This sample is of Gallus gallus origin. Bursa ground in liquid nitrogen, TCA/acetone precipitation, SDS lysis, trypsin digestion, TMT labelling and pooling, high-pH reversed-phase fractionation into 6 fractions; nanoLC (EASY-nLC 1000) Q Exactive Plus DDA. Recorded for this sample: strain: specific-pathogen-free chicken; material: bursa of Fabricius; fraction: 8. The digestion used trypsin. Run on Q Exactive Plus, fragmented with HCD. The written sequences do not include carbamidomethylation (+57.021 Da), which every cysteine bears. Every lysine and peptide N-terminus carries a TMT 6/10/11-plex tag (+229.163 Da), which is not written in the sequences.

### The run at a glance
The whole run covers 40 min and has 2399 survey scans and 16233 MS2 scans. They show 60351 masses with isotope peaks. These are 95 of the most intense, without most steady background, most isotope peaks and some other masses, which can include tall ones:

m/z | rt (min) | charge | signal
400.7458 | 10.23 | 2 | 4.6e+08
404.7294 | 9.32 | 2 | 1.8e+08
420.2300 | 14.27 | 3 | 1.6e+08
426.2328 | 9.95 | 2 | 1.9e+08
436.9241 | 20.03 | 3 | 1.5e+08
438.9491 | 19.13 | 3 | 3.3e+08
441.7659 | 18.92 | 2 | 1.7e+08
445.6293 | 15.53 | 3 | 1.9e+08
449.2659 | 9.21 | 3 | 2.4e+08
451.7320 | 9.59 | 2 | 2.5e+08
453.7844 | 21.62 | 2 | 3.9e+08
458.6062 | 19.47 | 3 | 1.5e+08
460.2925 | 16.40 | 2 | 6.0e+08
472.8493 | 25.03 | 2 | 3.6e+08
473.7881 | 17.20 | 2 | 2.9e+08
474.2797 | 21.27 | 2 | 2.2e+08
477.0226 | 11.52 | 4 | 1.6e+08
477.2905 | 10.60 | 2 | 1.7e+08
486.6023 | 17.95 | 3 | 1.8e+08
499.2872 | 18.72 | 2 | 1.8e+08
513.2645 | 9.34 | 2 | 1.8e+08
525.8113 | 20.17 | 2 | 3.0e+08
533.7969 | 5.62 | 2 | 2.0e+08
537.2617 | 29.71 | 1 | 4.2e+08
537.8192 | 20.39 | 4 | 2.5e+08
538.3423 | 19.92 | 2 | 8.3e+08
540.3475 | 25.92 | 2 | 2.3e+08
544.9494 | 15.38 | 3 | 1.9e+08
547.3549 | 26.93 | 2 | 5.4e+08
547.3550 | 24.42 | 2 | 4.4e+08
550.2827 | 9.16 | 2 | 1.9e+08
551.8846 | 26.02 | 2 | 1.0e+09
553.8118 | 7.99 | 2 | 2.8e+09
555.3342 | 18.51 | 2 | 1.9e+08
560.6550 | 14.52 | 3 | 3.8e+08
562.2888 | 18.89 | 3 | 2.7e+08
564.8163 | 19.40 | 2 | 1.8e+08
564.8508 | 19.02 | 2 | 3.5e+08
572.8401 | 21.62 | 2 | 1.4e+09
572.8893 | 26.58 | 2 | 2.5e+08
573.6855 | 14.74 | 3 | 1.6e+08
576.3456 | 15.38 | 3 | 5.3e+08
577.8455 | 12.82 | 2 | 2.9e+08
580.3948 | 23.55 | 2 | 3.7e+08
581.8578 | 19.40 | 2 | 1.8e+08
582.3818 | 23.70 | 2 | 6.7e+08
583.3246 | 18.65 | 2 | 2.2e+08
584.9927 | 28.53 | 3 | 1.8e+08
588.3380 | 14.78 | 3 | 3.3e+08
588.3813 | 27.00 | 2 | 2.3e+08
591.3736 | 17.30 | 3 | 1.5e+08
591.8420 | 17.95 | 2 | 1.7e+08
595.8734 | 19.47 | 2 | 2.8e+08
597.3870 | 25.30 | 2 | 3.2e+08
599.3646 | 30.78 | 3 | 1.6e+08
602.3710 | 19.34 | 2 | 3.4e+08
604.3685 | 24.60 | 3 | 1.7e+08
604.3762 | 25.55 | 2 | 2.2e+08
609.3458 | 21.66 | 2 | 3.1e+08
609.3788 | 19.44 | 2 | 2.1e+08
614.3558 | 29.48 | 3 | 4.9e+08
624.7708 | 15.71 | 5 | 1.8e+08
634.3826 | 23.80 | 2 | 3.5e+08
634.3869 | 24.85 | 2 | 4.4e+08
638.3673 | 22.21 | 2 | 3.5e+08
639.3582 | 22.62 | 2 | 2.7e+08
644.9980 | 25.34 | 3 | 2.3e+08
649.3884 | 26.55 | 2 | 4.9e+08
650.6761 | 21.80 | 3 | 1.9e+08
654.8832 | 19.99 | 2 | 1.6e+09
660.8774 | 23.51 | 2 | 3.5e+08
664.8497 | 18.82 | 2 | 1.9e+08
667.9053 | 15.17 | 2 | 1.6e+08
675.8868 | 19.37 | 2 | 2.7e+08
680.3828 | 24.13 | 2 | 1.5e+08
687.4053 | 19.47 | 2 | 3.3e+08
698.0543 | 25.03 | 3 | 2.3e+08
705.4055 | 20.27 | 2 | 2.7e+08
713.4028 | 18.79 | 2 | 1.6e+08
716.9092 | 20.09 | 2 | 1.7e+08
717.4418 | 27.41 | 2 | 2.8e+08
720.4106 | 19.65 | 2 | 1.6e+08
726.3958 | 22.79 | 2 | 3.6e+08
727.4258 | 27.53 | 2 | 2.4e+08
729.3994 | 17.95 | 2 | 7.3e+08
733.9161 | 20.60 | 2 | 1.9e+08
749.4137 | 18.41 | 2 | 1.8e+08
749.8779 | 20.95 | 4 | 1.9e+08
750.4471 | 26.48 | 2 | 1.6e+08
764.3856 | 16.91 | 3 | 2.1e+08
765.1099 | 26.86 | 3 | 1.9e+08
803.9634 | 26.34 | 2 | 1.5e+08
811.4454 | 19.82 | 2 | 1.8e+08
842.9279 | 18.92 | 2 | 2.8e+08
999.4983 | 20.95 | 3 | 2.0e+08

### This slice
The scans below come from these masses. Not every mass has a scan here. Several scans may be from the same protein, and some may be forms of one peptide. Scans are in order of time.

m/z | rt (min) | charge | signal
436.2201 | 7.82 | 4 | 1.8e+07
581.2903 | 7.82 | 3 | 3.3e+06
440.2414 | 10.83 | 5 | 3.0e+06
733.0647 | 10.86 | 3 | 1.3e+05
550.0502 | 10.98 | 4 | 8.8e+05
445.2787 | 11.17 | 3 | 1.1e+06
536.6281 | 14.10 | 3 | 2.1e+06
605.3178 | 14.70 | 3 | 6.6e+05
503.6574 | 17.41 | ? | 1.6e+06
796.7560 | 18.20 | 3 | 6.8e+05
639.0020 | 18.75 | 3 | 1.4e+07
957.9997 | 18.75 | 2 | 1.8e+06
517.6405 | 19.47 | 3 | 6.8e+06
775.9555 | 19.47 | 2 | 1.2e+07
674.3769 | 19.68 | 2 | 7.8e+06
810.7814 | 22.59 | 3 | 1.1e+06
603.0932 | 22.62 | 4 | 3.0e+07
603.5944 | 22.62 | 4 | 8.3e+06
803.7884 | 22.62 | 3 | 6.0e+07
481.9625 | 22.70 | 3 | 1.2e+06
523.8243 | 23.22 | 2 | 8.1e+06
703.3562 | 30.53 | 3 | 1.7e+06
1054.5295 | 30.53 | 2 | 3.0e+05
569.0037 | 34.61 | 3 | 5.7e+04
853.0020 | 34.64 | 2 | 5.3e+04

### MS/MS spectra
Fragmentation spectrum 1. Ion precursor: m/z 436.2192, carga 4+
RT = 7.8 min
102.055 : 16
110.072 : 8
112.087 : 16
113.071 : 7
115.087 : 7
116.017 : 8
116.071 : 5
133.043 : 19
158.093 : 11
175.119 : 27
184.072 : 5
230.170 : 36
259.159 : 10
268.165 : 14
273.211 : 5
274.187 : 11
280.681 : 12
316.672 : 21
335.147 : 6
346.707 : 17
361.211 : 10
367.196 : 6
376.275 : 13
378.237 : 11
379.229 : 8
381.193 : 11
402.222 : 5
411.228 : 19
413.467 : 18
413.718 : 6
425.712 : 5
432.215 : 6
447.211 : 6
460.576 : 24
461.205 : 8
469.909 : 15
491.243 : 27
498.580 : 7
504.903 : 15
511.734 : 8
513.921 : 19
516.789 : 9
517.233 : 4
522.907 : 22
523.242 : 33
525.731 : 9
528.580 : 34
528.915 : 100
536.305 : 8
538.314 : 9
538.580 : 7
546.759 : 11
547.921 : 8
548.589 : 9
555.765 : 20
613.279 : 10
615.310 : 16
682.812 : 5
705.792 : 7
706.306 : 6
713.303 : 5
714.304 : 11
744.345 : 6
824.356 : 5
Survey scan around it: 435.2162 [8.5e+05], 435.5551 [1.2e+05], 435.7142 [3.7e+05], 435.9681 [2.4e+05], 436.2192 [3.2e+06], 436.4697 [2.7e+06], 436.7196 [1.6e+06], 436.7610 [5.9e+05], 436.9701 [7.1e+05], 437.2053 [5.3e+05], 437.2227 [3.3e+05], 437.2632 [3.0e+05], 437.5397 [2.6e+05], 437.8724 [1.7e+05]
Labelled peaks: 102.06 (imm. E), 112.09 (imm. R-NH3), 133.04 (imm. C(cam)), 158.09 (y1-NH3), 175.12 (y1), 230.17 (tag ion), 259.16 (b2^2+), 316.67 (b3^2+), 335.15 (y2), 346.71 (y3^2+), 361.21 (b1), 381.19 (b4^2+), 402.22 (y4-H2O^2+), 411.23 (y4^2+), 461.21 (b5^2+), 469.91 (b7^3+), 491.24 (y5^2+), 525.73 (b6^2+), 546.76 (y6-H2O^2+), 555.77 (y6^2+), 613.28 (y7^2+), 615.31 (b3-NH3), 682.81 (y8-NH3^2+)
Candidates:
#1 MRDECEKCR - 0.99
Protein: Clusterin (CLU, A0A8V0Y0J2)

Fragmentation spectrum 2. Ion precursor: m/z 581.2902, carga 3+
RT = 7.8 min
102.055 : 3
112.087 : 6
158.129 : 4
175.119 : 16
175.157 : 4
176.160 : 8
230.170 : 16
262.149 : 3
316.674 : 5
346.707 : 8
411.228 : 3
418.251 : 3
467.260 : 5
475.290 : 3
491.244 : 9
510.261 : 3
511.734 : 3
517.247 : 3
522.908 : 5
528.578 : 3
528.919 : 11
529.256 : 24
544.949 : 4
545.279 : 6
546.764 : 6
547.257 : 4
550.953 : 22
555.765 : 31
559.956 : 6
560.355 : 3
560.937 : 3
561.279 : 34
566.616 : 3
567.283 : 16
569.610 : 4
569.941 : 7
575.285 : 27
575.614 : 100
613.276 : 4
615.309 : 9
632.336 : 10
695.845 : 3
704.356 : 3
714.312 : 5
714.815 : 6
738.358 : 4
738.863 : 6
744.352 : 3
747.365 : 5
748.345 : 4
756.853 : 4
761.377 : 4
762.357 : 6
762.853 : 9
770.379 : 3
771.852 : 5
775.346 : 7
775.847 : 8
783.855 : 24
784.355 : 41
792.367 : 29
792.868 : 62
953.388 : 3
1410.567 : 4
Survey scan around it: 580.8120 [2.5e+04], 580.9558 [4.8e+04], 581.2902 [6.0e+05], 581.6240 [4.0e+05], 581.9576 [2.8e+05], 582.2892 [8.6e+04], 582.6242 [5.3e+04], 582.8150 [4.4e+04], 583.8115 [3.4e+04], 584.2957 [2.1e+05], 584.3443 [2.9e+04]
Same neutral mass as scan 1, in a different charge state and at about the same time. Shared peaks include that scan's b3^2+, y1, y3^2+, y4^2+, y5^2+, y6^2+ and y7^2+.
Labelled peaks: 102.06 (imm. E), 112.09 (imm. R-NH3), 175.12 (y1), 230.17 (tag ion), 316.67 (b3^2+), 346.71 (y3^2+), 411.23 (y4^2+), 491.24 (y5^2+), 546.76 (y6-H2O^2+), 547.26 (y6-NH3^2+), 555.77 (y6^2+), 575.29 (p-H2O^3+), 575.61 (p-NH3^3+), 613.28 (y7^2+), 615.31 (b3-NH3), 632.34 (b3), 695.85 (b7-NH3^2+), 704.36 (b7^2+), 744.35 (b4-NH3), 761.38 (b4)
Candidates:
#1 MRDECEKCR - 0.99
Protein: Clusterin (CLU, A0A8V0Y0J2)

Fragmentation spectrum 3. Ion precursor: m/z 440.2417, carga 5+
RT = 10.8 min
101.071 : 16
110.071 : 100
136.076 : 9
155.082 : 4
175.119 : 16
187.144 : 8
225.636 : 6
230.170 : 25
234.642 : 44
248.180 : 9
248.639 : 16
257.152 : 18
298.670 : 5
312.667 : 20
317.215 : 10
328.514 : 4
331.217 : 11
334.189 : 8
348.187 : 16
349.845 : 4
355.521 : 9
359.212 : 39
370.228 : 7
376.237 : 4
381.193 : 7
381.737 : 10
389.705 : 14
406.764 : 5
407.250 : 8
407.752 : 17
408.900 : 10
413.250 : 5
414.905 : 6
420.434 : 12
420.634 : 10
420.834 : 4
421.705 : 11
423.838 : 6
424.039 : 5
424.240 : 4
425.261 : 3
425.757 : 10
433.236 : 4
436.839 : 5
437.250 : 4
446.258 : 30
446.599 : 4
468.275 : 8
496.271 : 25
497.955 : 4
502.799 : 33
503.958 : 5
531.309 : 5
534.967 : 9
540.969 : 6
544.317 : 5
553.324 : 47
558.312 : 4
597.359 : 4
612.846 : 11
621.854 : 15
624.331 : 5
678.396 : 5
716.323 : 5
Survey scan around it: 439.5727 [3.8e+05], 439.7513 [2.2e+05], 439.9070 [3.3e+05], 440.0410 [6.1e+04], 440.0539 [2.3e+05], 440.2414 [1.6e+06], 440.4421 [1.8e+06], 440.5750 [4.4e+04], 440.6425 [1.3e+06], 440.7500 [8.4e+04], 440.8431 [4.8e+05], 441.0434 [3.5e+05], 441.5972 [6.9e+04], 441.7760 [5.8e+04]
Labelled peaks: 101.07 (imm. Q), 110.07 (imm. H), 175.12 (y1), 230.17 (tag ion), 248.64 (b2^2+), 312.67 (b3^2+), 317.22 (y3^2+), 331.22 (a1), 348.19 (b4^2+), 359.21 (b1), 381.74 (y4^2+), 414.91 (y8^3+), 421.71 (b5^2+), 436.84 (p-NH3^5+), 437.25 (y5-H2O^2+), 446.26 (y5^2+), 468.28 (a2), 496.27 (b2), 502.80 (y6^2+), 544.32 (y7-H2O^2+), 553.32 (y7^2+), 612.85 (y8-H2O^2+), 621.85 (y8^2+), 624.33 (b3), 678.40 (y9^2+)
Candidates:
#1 EHQAM[Oxidation]LHTLEETKR - 0.99
Protein: Clusterin (CLU, A0A8V0Y0J2)

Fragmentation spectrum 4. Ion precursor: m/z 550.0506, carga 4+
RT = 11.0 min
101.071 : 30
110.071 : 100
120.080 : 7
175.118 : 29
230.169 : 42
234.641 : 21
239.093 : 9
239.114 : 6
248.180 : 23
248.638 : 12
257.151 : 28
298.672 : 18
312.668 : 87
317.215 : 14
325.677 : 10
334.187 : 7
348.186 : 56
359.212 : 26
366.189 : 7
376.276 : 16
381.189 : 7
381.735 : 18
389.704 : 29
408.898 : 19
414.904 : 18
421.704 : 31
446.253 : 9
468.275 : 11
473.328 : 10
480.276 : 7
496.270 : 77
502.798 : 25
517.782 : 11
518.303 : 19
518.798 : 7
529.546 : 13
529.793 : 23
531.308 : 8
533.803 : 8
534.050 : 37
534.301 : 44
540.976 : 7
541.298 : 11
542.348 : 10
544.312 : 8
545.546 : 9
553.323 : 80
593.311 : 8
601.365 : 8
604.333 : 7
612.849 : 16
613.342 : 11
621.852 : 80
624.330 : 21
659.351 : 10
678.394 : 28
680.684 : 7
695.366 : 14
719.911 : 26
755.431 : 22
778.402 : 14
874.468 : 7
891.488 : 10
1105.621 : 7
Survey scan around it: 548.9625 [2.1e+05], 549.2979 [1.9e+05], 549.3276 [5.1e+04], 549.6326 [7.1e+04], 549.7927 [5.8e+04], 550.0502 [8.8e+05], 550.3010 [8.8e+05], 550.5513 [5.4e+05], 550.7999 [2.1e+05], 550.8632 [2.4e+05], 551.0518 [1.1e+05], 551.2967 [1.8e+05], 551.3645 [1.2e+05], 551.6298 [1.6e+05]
The same neutral mass as scan 3, in a different charge state and at about the same time. The peaks in common include scan 3's y3^2+, y4^2+, y5^2+, y6^2+, y7^2+, y8^2+, y8^3+ and y9^2+.
Labelled peaks: 101.07 (imm. Q), 110.07 (imm. H), 175.12 (y1), 230.17 (tag ion), 239.11 (internal HT), 248.64 (b2^2+), 312.67 (b3^2+), 317.22 (y3^2+), 348.19 (b4^2+), 359.21 (b1), 381.74 (y4^2+), 414.90 (y8^3+), 421.70 (b5^2+), 446.25 (y5^2+), 468.28 (a2), 496.27 (b2), 502.80 (y6^2+), 534.05 (p-CH4SO^4+), 534.30 (p-CH4SO^4+ isotope), 544.31 (y7-H2O^2+), 545.55 (p-H2O^4+), 553.32 (y7^2+), 612.85 (y8-H2O^2+), 613.34 (y8-NH3^2+), 621.85 (y8^2+), 624.33 (b3), 678.39 (y9^2+), 695.37 (b4), 778.40 (b5-CH4SO), 891.49 (b6-CH4SO)
Candidates:
#1 EHQAM[Oxidation]LHTLEETKR - 0.99
Protein: Clusterin (CLU, A0A8V0Y0J2)

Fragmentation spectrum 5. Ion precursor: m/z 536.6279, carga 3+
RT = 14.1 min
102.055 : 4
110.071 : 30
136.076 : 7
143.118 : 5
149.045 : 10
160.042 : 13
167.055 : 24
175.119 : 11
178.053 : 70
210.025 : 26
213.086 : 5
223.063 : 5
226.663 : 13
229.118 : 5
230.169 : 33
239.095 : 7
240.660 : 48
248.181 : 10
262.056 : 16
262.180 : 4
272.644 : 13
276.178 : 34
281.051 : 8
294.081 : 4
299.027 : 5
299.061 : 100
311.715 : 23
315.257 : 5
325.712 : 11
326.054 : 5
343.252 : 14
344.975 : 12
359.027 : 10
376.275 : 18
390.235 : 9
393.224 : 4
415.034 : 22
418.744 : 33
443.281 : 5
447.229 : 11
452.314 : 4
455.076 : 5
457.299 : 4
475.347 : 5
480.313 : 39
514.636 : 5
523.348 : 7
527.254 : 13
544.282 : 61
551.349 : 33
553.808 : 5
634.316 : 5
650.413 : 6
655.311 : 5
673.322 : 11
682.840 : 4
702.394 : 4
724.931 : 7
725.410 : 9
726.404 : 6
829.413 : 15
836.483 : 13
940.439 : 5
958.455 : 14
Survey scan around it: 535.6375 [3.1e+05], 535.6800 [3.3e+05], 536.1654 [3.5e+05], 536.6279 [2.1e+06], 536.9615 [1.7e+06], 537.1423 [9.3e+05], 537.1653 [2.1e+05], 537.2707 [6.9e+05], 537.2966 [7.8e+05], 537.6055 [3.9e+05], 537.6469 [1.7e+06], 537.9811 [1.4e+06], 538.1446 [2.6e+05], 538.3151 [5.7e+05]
Labelled peaks: 102.06 (imm. E), 110.07 (imm. H), 175.12 (y1), 229.12 (internal VE), 230.17 (tag ion), 240.66 (b2^2+), 272.64 (y5^2+), 276.18 (b3^2+), 315.26 (a1), 325.71 (b4^2+), 343.25 (b1), 390.24 (b5^2+), 418.74 (b6^2+), 447.23 (y4), 452.31 (a2), 480.31 (b2), 527.25 (y5-NH3), 544.28 (y5), 551.35 (b3), 650.41 (b4), 655.31 (y6-H2O), 673.32 (y6), 829.41 (y8), 836.48 (b6), 940.44 (y9-H2O), 958.46 (y9)
Candidates:
#1 LHAVEGVEPGSQR - 0.99
Protein: Ubiquitin domain containing 2 (UBTD2, A0A1D5P5V6)

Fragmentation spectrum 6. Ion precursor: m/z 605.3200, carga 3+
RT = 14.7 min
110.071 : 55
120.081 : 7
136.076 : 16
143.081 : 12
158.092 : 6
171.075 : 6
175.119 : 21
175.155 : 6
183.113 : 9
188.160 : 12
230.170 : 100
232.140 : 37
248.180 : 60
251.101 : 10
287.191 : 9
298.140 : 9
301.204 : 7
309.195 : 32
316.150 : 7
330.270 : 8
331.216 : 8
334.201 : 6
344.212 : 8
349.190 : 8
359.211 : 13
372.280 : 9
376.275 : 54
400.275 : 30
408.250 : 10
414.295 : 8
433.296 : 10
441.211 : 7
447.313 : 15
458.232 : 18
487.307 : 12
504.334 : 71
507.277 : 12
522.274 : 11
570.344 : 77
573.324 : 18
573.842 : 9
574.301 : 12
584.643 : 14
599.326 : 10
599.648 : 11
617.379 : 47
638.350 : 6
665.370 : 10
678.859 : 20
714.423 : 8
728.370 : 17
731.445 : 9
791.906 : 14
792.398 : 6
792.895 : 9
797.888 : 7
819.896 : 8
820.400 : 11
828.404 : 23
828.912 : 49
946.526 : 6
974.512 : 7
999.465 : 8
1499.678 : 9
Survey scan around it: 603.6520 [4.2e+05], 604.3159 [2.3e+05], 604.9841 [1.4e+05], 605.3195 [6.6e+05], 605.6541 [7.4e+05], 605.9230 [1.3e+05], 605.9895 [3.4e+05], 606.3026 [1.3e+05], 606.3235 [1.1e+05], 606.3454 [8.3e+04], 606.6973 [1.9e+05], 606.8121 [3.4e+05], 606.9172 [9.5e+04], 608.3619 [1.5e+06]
Labelled peaks: 120.08 (imm. F), 136.08 (imm. Y), 158.09 (y1-NH3), 175.12 (y1), 230.17 (tag ion), 232.14 (y2), 331.22 (a1), 359.21 (b1), 408.25 (y5^2+), 441.21 (y4-NH3), 458.23 (y4), 507.28 (y7-H2O^2+), 522.27 (b2), 599.33 (p-H2O^3+), 599.65 (p-NH3^3+), 678.86 (b7^2+), 728.37 (y10^2+), 791.91 (b9^2+), 999.47 (b6)
Candidates:
#1 EYFNSEKPEGR - 0.98
Protein: Myb/SANT-like DNA-binding domain-containing protein 2 (MSANTD2, Q5ZHX5)

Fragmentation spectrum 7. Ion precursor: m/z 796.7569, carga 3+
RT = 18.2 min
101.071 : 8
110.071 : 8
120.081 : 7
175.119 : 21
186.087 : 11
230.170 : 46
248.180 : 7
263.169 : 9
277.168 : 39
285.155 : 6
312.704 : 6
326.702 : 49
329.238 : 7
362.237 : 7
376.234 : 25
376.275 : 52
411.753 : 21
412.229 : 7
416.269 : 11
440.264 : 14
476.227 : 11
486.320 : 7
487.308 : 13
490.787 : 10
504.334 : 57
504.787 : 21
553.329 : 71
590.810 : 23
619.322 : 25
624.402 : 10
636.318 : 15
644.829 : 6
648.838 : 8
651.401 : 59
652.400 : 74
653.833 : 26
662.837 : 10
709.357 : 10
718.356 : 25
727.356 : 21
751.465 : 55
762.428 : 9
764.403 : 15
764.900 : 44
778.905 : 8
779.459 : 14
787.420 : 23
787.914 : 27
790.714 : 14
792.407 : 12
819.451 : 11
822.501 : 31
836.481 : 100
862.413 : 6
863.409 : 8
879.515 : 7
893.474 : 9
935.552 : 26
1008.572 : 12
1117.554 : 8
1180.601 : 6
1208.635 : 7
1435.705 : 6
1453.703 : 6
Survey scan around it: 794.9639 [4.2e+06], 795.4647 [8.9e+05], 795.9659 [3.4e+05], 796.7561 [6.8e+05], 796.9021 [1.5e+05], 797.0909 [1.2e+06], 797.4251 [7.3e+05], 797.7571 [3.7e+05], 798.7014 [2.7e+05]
Labelled peaks: 101.07 (imm. Q), 110.07 (imm. H), 120.08 (imm. F), 186.09 (internal GQ), 230.17 (tag ion), 277.17 (b3^2+), 285.16 (internal VGQ), 326.70 (b4^2+), 329.24 (b1), 376.23 (b5^2+), 376.28 (y1), 411.75 (b6^2+), 416.27 (b2), 440.26 (b7^2+), 486.32 (y2-H2O), 487.31 (y2-NH3), 504.33 (y2), 504.79 (b8^2+), 553.33 (b3), 590.81 (b10^2+), 619.32 (b11^2+), 624.40 (a4), 651.40 (y3), 652.40 (b4), 653.83 (b12-H2O^2+), 662.84 (b12^2+), 718.36 (b13-H2O^2+), 727.36 (b13^2+), 751.47 (b5), 762.43 (y4-NH3), 779.46 (y4), 819.45 (y5-NH3), 822.50 (b6), 836.48 (y5), 879.52 (b7), 935.55 (y6), 1008.57 (b8), 1180.60 (b10), 1208.64 (y9), 1435.71 (b13-H2O), 1453.70 (b13)
Candidates:
#1 VSHVVAGEGDGSEVGQFQK - 0.99
Protein: Ubiquitin carboxyl-terminal hydrolase 28 (USP28, Q5ZID5)

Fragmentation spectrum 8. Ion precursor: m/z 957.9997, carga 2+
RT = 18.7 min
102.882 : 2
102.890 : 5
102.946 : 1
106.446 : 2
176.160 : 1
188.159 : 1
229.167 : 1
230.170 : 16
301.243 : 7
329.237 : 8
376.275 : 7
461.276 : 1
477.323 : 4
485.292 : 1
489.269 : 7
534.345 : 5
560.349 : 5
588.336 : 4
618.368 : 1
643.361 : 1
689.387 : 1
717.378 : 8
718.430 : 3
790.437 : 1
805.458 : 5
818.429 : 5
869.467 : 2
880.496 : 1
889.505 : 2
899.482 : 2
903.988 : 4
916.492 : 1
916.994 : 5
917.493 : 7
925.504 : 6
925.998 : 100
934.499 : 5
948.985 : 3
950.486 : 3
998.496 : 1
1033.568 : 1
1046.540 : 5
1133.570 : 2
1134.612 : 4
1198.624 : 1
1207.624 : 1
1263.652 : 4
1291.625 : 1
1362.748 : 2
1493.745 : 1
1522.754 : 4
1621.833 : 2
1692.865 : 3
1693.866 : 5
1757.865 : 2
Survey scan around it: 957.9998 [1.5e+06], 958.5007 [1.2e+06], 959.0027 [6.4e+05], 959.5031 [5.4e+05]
Labelled peaks: 230.17 (tag ion), 301.24 (a1), 329.24 (b1), 376.28 (y1), 461.28 (a2), 477.32 (y2), 489.27 (b2), 560.35 (a3), 588.34 (b3), 689.39 (a4), 717.38 (b4), 718.43 (y5-CH4SO), 790.44 (a5), 805.46 (y6-CH4SO), 818.43 (b5), 869.47 (y6), 889.51 (a6), 899.48 (b6-H2O), 917.49 (b6), 926.00 (p-CH4SO^2+), 934.50 (y7-CH4SO), 948.99 (p-H2O^2+), 998.50 (y7), 1033.57 (y8-CH4SO), 1046.54 (b7), 1133.57 (b8), 1134.61 (y9-CH4SO), 1198.62 (y9), 1263.65 (a10), 1291.63 (b10), 1522.75 (y12-CH4SO)
Candidates:
#1 VCVETVESGTM[Oxidation]TK - 0.99
Protein: Isocitrate dehydrogenase [NADP] (RCJMB04_7e11, Q5ZL82)

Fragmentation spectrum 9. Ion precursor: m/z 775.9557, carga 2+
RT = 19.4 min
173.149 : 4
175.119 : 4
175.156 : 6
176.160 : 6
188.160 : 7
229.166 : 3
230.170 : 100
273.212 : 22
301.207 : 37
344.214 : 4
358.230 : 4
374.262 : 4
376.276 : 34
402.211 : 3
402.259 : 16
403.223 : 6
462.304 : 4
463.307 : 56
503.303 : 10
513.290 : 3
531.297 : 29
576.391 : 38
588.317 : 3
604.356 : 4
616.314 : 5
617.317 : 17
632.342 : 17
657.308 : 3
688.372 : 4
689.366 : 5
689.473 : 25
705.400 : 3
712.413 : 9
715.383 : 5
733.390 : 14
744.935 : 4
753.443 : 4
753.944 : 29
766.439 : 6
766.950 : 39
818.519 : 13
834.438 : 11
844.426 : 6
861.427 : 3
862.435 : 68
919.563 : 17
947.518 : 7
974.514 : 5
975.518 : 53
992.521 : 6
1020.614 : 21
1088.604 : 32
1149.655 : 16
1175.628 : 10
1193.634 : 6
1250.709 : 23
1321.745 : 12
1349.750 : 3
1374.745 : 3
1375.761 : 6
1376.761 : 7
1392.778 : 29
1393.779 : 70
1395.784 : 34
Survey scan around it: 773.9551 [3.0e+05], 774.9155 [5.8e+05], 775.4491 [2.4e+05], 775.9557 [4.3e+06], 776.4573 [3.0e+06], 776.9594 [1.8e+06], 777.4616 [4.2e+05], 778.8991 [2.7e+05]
Labelled peaks: 230.17 (tag ion), 273.21 (a1), 301.21 (b1), 374.26 (a2), 376.28 (y1), 402.26 (b2), 463.31 (y2), 503.30 (a3), 513.29 (b3-H2O), 531.30 (b3), 576.39 (y3), 632.34 (b4), 689.47 (y4), 705.40 (a5), 715.38 (b5-H2O), 733.39 (b5), 766.95 (p-H2O^2+), 818.52 (y5), 834.44 (a6), 844.43 (b6-H2O), 862.44 (b6), 919.56 (y6), 947.52 (a7), 975.52 (b7), 1020.61 (y7), 1088.60 (b8), 1149.66 (y8), 1175.63 (b9), 1250.71 (y9)
Candidates:
#1 ATETTEIISK - 0.99
Protein: Serine/threonine-protein phosphatase PGAM5, mitochondrial (PGAM5, A0A8V0ZA69)

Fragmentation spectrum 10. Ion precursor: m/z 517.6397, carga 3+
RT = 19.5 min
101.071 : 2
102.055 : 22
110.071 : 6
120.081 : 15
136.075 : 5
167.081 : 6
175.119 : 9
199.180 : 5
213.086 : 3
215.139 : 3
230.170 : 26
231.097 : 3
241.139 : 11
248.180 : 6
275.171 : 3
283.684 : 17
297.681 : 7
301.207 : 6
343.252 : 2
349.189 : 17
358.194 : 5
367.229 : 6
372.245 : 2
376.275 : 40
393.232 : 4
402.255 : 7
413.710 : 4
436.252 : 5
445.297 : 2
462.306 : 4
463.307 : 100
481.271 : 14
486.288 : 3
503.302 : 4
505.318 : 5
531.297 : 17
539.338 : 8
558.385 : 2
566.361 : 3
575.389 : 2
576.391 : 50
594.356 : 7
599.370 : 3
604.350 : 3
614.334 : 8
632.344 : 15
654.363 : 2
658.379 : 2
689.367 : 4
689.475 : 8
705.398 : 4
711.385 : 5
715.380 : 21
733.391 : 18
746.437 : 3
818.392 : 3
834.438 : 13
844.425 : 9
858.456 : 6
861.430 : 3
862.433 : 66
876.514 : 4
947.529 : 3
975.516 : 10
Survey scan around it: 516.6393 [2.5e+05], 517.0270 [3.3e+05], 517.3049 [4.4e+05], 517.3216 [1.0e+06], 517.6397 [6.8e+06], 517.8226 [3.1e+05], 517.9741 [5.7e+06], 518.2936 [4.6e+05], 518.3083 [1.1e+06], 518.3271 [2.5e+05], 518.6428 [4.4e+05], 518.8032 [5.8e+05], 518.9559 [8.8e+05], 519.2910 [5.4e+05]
The same neutral mass as scan 9, in a different charge state and at about the same time. The peaks in common include scan 9's b4, b5, b6, b7, y1, y2, y3 and y4.
Labelled peaks: 102.06 (imm. E), 213.09 (internal TE-H2O), 230.17 (tag ion), 231.10 (internal TE), 301.21 (b1), 376.28 (y1), 402.26 (b2), 445.30 (y2-H2O), 463.31 (y2), 503.30 (a3), 531.30 (b3), 558.39 (y3-H2O), 576.39 (y3), 604.35 (a4), 614.33 (b4-H2O), 632.34 (b4), 689.48 (y4), 705.40 (a5), 715.38 (b5-H2O), 733.39 (b5), 834.44 (a6), 844.43 (b6-H2O), 862.43 (b6), 947.53 (a7), 975.52 (b7)
Candidates:
#1 ATETTEIISK - 0.99
Protein: Serine/threonine-protein phosphatase PGAM5, mitochondrial (PGAM5, A0A8V0ZA69)
Apparently also in the isolation window: HNIVFGDYK, 3+, precursor 517.63. Ions: 481.27 (b2), 539.34 (y2), 594.36 (b3), 654.36 (y3), 711.39 (y4), 858.46 (y5)

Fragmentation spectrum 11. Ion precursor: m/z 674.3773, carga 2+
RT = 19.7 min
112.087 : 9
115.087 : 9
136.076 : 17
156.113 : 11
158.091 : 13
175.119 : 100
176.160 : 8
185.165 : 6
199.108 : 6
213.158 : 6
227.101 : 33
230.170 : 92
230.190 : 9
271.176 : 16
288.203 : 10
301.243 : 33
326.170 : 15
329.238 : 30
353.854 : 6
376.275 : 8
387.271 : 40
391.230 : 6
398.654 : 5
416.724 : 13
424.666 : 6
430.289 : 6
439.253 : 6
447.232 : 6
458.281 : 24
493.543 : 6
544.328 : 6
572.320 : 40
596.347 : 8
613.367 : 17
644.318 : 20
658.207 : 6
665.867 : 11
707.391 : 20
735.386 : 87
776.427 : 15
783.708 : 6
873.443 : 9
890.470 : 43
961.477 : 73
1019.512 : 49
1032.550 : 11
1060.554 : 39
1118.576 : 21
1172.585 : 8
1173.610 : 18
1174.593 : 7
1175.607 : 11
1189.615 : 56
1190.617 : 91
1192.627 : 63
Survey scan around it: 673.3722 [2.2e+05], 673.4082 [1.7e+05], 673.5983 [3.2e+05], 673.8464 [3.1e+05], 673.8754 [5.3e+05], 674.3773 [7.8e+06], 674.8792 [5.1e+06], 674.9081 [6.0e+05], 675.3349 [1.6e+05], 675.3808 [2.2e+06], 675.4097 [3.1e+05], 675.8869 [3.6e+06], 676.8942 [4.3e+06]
Labelled peaks: 112.09 (imm. R-NH3), 136.08 (imm. Y), 158.09 (y1-NH3), 175.12 (y1), 185.17 (internal VI-CO), 199.11 (internal PE-CO), 213.16 (internal VI), 227.10 (internal PE), 230.17 (tag ion), 271.18 (y2-NH3), 288.20 (y2), 301.24 (a1), 326.17 (internal PEV), 329.24 (b1), 387.27 (y3), 430.29 (a2), 439.25 (internal PEVI), 458.28 (b2), 544.33 (a3), 572.32 (b3), 613.37 (y5), 665.87 (p-NH3^2+), 707.39 (a4), 735.39 (b4), 776.43 (y6), 873.44 (y7-NH3), 890.47 (y7), 961.48 (b6), 1019.51 (y8), 1032.55 (a7), 1060.55 (b7)
Candidates:
#1 VENYPEVIR - 0.99
Protein: Exportin-7 (XPO7, Q5ZLT0)

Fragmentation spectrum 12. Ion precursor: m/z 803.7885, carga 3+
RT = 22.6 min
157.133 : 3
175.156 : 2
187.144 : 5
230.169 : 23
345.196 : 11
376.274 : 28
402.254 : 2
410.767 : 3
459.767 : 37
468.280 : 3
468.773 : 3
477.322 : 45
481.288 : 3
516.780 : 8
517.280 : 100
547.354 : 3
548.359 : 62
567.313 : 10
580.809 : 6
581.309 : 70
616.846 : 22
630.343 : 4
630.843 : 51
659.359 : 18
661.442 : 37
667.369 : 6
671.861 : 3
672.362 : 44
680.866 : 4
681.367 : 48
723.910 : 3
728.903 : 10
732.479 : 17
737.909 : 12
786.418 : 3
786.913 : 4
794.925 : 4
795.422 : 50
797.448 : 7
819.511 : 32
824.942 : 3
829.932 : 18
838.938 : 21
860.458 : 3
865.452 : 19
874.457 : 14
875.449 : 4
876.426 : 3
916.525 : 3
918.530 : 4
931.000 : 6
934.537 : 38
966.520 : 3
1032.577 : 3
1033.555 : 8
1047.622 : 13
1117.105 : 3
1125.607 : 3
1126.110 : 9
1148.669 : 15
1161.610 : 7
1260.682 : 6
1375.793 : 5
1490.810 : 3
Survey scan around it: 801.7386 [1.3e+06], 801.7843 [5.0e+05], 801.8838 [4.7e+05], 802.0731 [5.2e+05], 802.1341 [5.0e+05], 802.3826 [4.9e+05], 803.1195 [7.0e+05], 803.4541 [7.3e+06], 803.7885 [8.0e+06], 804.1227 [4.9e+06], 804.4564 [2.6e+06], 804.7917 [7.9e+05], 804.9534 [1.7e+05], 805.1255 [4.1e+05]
Labelled peaks: 230.17 (tag ion), 345.20 (b1), 376.27 (y1), 402.25 (b3^2+), 459.77 (b4^2+), 477.32 (y2), 517.28 (b5^2+), 548.36 (y3), 581.31 (b6^2+), 630.84 (b7^2+), 661.44 (y4), 672.36 (b8-H2O^2+), 681.37 (b8^2+), 728.90 (b9-H2O^2+), 732.48 (y5), 737.91 (b9^2+), 786.42 (b10-H2O^2+), 786.91 (b10-NH3^2+), 795.42 (b10^2+), 797.45 (p-H2O^3+), 819.51 (y6), 829.93 (b11-H2O^2+), 838.94 (b11^2+), 865.45 (b12-H2O^2+), 874.46 (b12^2+), 916.53 (y7-H2O), 918.53 (b4), 931.00 (b13^2+), 934.54 (y7), 966.52 (b14^2+), 1032.58 (y15^2+), 1033.56 (b5), 1047.62 (y8), 1148.67 (y9), 1161.61 (b6), 1260.68 (b7), 1375.79 (y11), 1490.81 (y12)
Candidates:
#1 DKTDDQVTIDSALATK picked at isotope +1 - 0.99
Protein: Isocitrate dehydrogenase [NADP] (RCJMB04_7e11, Q5ZL82)

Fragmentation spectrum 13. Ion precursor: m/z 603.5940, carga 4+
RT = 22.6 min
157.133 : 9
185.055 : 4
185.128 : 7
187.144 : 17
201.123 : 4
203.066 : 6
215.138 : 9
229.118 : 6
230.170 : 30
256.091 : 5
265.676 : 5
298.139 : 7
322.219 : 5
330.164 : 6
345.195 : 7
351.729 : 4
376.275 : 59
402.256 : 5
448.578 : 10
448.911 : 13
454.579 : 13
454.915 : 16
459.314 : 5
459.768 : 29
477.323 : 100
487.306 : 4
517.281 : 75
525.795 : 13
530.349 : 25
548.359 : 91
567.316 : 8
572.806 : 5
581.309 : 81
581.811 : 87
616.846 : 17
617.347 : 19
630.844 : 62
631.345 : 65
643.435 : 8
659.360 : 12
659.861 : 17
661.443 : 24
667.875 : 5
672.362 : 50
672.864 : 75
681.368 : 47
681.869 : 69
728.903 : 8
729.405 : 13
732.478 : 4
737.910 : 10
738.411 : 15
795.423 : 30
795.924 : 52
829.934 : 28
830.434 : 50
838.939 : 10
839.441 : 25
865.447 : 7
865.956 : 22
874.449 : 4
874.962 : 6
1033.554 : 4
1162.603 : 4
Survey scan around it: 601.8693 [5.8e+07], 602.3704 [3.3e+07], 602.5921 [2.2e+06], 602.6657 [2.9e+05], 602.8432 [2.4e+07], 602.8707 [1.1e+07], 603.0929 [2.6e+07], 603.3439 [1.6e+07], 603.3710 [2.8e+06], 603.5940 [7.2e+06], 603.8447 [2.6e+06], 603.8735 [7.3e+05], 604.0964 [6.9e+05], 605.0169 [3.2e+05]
Labelled peaks: 157.13 (internal AL-CO), 185.06 (internal DS-H2O), 185.13 (internal AL), 187.14 (internal TI-CO), 201.12 (internal VT), 203.07 (internal DS), 215.14 (internal TI), 229.12 (internal ID), 230.17 (tag ion), 265.68 (y3-H2O^2+), 322.22 (y4-H2O^2+), 330.16 (internal TID), 345.20 (b1), 351.73 (b2^2+), 376.28 (y1), 402.26 (b3^2+), 459.31 (y2-H2O), 459.77 (b4^2+), 477.32 (y2), 517.28 (b5^2+), 530.35 (y3-H2O), 548.36 (y3), 581.31 (b6^2+), 581.81 (b6^2+ isotope), 630.84 (b7^2+), 631.35 (b7^2+ isotope), 643.44 (y4-H2O), 661.44 (y4), 672.36 (b8-H2O^2+), 672.86 (b8-H2O^2+ isotope), 681.37 (b8^2+), 681.87 (b8^2+ isotope), 728.90 (b9-H2O^2+), 729.41 (b9-H2O^2+ isotope), 732.48 (y5), 737.91 (b9^2+), 738.41 (b9^2+ isotope), 795.42 (b10^2+), 795.92 (b10^2+ isotope), 829.93 (b11-H2O^2+), 830.43 (b11-H2O^2+ isotope), 838.94 (b11^2+), 839.44 (b11^2+ isotope), 865.45 (b12-H2O^2+), 865.96 (b12-H2O^2+ isotope), 874.45 (b12^2+), 1033.55 (b5)
Candidates:
#1 DKTDDQVTIDSALATK picked at isotope +3 - 0.99
Protein: Isocitrate dehydrogenase [NADP] (RCJMB04_7e11, Q5ZL82)

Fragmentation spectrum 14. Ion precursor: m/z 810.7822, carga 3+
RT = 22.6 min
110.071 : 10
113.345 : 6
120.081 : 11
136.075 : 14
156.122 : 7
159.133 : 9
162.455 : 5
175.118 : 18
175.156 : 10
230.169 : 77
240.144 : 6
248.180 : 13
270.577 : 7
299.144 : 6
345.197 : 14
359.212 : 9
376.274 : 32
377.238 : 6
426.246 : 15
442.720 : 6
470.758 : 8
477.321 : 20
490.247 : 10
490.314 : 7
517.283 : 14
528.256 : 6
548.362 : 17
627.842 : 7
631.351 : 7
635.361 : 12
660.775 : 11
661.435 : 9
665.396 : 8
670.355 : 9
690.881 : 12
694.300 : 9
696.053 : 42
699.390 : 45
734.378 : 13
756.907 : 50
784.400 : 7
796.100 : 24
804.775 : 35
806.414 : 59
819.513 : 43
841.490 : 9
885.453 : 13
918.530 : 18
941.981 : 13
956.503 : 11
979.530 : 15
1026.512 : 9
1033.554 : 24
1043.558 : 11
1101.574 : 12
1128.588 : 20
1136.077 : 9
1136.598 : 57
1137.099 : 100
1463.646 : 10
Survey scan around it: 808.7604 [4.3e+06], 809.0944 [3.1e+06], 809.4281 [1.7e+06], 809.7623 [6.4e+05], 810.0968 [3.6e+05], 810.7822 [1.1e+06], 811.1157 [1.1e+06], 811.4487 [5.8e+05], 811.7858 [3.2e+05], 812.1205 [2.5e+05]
Labelled peaks: 230.17 (tag ion), 345.20 (b1), 376.27 (y1), 477.32 (y2), 517.28 (b5^2+), 548.36 (y3), 635.36 (y10^2+), 661.44 (y4), 690.88 (y11-NH3^2+), 696.05 (y15^3+), 699.39 (y11^2+), 756.91 (y12^2+), 804.78 (p-H2O^3+), 806.41 (b10^2+), 819.51 (y6), 885.45 (b12^2+), 918.53 (b4), 941.98 (b13^2+), 1033.55 (b5), 1043.56 (y15^2+)
Candidates:
#1 DKTDDQVTIDSALATK plus a sodium ion in place of a proton (+21.982 Da), site not determined - 0.90
Protein: Isocitrate dehydrogenase [NADP] (RCJMB04_7e11, Q5ZL82)

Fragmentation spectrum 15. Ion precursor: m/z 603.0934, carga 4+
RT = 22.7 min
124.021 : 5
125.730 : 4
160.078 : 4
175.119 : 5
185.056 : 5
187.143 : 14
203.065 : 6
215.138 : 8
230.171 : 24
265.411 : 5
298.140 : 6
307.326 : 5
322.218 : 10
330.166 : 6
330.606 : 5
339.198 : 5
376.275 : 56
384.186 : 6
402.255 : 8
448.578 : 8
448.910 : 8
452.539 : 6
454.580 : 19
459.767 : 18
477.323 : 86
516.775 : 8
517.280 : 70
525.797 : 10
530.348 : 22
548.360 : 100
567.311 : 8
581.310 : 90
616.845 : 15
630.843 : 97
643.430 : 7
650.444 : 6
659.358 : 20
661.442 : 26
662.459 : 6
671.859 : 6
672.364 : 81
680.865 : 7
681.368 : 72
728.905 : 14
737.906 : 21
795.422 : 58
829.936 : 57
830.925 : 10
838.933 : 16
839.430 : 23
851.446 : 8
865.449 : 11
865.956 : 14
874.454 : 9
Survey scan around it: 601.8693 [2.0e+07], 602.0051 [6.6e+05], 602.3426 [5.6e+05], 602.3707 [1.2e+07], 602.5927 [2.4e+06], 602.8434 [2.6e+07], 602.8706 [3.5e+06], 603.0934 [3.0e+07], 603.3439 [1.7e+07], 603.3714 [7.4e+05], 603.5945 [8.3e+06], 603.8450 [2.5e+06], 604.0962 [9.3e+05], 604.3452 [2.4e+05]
Labelled peaks: 185.06 (internal DS-H2O), 187.14 (internal TI-CO), 203.07 (internal DS), 215.14 (internal TI), 230.17 (tag ion), 322.22 (y4-H2O^2+), 330.17 (internal TID), 376.28 (y1), 402.26 (b3^2+), 459.77 (b4^2+), 477.32 (y2), 517.28 (b5^2+), 530.35 (y3-H2O), 548.36 (y3), 581.31 (b6^2+), 630.84 (b7^2+), 643.43 (y4-H2O), 661.44 (y4), 672.36 (b8-H2O^2+), 681.37 (b8^2+), 728.91 (b9-H2O^2+), 737.91 (b9^2+), 795.42 (b10^2+), 829.94 (b11-H2O^2+), 838.93 (b11^2+), 839.43 (b11^2+ isotope), 865.45 (b12-H2O^2+), 865.96 (b12-H2O^2+ isotope), 874.45 (b12^2+)
Candidates:
#1 DKTDDQVTIDSALATK picked at isotope +1 - 0.99
Protein: Isocitrate dehydrogenase [NADP] (RCJMB04_7e11, Q5ZL82)

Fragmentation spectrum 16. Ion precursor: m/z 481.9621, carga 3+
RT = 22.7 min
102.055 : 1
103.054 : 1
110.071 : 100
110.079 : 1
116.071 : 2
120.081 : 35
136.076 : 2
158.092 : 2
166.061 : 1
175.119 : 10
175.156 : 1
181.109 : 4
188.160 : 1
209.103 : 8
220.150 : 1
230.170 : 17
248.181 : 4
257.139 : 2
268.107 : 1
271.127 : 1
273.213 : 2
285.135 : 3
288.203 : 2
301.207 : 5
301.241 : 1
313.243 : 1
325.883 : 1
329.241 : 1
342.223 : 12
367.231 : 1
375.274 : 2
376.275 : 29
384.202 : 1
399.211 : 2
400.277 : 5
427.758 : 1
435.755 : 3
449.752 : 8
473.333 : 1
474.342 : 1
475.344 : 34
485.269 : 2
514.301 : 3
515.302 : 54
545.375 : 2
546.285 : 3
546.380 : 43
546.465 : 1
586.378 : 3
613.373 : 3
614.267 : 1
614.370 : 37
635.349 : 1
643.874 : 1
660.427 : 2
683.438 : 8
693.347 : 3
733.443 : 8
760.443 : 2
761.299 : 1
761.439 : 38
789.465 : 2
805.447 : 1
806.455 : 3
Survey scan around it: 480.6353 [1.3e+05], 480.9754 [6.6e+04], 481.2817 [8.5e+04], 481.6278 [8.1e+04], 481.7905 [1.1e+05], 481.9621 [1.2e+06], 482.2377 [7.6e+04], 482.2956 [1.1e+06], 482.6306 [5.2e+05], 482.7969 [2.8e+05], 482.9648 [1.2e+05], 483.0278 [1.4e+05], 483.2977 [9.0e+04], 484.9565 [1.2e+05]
Labelled peaks: 110.07 (imm. H), 120.08 (imm. F), 181.11 (internal HA-CO), 209.10 (internal HA), 230.17 (tag ion), 257.14 (internal FH-CO), 273.21 (a1), 285.14 (internal FH), 301.21 (b1), 342.22 (y4^2+), 376.28 (y1), 384.20 (internal VFH), 400.28 (b2), 449.75 (b6^2+), 475.34 (y2), 485.27 (b7^2+), 515.30 (b3), 546.38 (y3), 586.38 (a4), 614.37 (b4), 683.44 (y4), 733.44 (a5), 761.44 (b5)
Candidates:
#1 AVDVFHAVK - 0.99
Protein: protein-tyrosine-phosphatase (PTPRM, A0A8V0X7T6)

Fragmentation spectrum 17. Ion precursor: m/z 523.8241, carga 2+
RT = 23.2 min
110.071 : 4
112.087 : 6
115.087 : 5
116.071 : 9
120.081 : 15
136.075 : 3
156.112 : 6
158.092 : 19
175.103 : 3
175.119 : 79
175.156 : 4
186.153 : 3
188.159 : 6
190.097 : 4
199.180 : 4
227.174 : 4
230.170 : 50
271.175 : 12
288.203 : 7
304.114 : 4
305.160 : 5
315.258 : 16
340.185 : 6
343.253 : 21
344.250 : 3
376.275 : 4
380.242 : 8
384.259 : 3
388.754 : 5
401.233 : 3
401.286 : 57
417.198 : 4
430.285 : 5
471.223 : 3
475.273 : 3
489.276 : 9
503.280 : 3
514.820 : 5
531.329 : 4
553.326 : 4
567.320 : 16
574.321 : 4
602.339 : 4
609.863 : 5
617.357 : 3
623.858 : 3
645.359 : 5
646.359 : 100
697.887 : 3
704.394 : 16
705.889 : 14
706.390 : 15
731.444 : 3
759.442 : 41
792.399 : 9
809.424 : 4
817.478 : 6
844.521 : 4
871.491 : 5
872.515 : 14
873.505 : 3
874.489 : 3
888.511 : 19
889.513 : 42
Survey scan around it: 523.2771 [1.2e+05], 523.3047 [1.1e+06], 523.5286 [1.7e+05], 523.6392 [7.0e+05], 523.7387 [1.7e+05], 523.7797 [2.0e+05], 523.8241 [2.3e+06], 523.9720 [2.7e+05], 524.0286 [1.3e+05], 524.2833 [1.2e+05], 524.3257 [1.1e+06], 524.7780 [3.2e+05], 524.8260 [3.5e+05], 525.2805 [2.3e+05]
Labelled peaks: 112.09 (imm. R-NH3), 158.09 (y1-NH3), 175.12 (y1), 199.18 (internal LL-CO), 227.17 (internal LL), 230.17 (tag ion), 271.18 (y2-NH3), 288.20 (y2), 304.11 (internal STD), 315.26 (a1), 343.25 (b1), 384.26 (y3-NH3), 401.29 (y3), 417.20 (internal STDL), 430.29 (b2), 514.82 (p-H2O^2+), 531.33 (b3), 617.36 (y5), 646.36 (b4), 704.39 (y6), 731.44 (a5), 759.44 (b5)
Candidates:
#1 ISTDLLR - 0.80
Protein: Serine/threonine-protein phosphatase PGAM5, mitochondrial (PGAM5, A0A8V0ZA69), if the peptide is right

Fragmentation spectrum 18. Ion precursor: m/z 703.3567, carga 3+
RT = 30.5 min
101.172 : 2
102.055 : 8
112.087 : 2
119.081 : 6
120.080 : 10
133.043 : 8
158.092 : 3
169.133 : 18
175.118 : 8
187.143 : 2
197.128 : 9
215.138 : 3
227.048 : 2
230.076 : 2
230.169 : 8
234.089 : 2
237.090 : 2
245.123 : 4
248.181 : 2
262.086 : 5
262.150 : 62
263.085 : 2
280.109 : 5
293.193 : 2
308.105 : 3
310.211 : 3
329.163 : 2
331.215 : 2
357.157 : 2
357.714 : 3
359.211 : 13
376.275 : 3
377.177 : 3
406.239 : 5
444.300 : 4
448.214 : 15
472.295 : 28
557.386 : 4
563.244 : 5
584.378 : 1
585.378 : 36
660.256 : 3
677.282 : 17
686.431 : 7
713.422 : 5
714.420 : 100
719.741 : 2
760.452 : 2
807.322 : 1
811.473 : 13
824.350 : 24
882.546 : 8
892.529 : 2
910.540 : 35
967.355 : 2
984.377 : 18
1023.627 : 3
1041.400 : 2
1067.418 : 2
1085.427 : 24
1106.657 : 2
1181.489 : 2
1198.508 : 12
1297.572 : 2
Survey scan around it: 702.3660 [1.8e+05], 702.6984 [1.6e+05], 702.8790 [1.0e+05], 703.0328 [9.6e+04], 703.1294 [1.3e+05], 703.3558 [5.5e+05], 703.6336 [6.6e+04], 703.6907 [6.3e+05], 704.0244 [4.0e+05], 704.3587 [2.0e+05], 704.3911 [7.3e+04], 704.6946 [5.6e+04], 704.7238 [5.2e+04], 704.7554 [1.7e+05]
Labelled peaks: 102.06 (imm. E), 112.09 (imm. R-NH3), 120.08 (imm. F), 133.04 (imm. C(cam)), 158.09 (y1-NH3), 169.13 (internal PV-CO), 175.12 (y1), 187.14 (internal LT-CO), 197.13 (internal PV), 215.14 (internal LT), 230.08 (internal ND), 230.17 (tag ion), 234.09 (internal TC-CO), 245.12 (y2-NH3), 262.09 (internal TC), 262.15 (y2), 280.11 (internal CF-CO), 308.11 (internal CF), 310.21 (internal PVL), 331.22 (a1), 359.21 (b1), 377.18 (y3), 444.30 (a2), 448.21 (y4), 472.30 (b2), 557.39 (a3), 563.24 (y5), 585.38 (b3), 660.26 (y6-NH3), 677.28 (y6), 714.42 (b4), 807.32 (y7-NH3), 811.47 (b5), 824.35 (y7), 882.55 (a6), 892.53 (b6-H2O), 910.54 (b6), 967.36 (y8-NH3), 984.38 (y8), 1023.63 (b7), 1067.42 (y9-H2O), 1085.43 (y9), 1106.66 (b8-H2O), 1181.49 (y10-NH3), 1198.51 (y10), 1297.57 (y11)
Candidates:
#1 ELIEPVLTCFNDADSR - 0.99
Protein: Protein VAC14 homolog (VAC14, Q5ZIW5)

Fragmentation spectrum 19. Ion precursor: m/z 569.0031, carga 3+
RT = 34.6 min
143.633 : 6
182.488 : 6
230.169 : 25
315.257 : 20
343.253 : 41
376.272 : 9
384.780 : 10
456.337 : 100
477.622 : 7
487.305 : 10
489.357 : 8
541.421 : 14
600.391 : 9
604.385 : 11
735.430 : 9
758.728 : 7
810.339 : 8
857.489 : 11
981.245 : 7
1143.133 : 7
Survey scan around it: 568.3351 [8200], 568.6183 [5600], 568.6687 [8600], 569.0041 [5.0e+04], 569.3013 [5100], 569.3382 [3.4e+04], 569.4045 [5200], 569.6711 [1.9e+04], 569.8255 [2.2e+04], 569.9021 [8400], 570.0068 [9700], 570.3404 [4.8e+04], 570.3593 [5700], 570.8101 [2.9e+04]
Labelled peaks: 230.17 (tag ion), 315.26 (a1), 343.25 (b1), 376.27 (y1), 487.31 (b3), 489.36 (y2), 600.39 (b4), 604.39 (y3), 735.43 (y4), 857.49 (b6)
Candidates:
#1 LSGLQELMDLK - 0.98
Protein: Keratin 80 (KRT80, A0A8V0ZRD8) (or a close relative)

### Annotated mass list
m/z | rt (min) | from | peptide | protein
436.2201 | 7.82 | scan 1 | MRDECEKCR | CLU
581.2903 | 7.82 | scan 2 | MRDECEKCR | CLU
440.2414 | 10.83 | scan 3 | EHQAM[Oxidation]LHTLEETKR | CLU
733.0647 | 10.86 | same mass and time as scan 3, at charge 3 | EHQAM[Oxidation]LHTLEETKR | CLU
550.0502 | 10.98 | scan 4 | EHQAM[Oxidation]LHTLEETKR | CLU
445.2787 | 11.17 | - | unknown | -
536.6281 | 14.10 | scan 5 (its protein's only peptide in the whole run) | LHAVEGVEPGSQR | UBTD2 (rests on one peptide)
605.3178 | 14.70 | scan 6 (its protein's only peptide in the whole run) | EYFNSEKPEGR | MSANTD2 (rests on one peptide)
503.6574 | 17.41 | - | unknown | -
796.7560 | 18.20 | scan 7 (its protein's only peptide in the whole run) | VSHVVAGEGDGSEVGQFQK | USP28 (rests on one peptide)
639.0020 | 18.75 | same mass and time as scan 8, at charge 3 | VCVETVESGTM[Oxidation]TK | Isocitrate dehydrogenase [NADP] (Q5ZL82)
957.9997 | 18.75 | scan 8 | VCVETVESGTM[Oxidation]TK | Isocitrate dehydrogenase [NADP] (Q5ZL82)
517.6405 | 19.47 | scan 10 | ATETTEIISK | PGAM5
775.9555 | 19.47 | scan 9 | ATETTEIISK | PGAM5
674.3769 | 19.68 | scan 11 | VENYPEVIR | XPO7
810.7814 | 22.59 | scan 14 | DKTDDQVTIDSALATK + a sodium ion in place of a proton (+21.982 Da) (site open) | Isocitrate dehydrogenase [NADP] (Q5ZL82)
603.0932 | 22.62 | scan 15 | DKTDDQVTIDSALATK picked at isotope +1 | Isocitrate dehydrogenase [NADP] (Q5ZL82)
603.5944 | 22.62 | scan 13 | DKTDDQVTIDSALATK picked at isotope +3 | Isocitrate dehydrogenase [NADP] (Q5ZL82)
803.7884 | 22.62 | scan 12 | DKTDDQVTIDSALATK picked at isotope +1 | Isocitrate dehydrogenase [NADP] (Q5ZL82)
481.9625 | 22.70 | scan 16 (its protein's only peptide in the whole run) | AVDVFHAVK | PTPRM (rests on one peptide)
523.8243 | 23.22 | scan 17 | ISTDLLR (uncertain) | PGAM5, if the peptide is right
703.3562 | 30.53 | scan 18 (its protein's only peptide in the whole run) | ELIEPVLTCFNDADSR | VAC14 (rests on one peptide)
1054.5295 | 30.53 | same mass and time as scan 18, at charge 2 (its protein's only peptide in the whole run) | ELIEPVLTCFNDADSR | VAC14 (rests on one peptide)
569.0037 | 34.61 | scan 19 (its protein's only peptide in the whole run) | LSGLQELMDLK | KRT80 (or a close relative) (rests on one peptide)
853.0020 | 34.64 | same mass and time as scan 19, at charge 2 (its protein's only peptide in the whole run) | LSGLQELMDLK | KRT80 (or a close relative) (rests on one peptide)

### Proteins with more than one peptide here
- Scans 1, 2, 3 and 4: 2 peptides of Clusterin (CLU, A0A8V0Y0J2). These scans cover residues 117-130 and 351-359 of its 503 residues.
- Scans 8, 12, 13, 14 and 15: 2 peptides of Isocitrate dehydrogenase [NADP] (RCJMB04_7e11, Q5ZL82). These scans cover residues 90-105 and 401-413 of its 452 residues.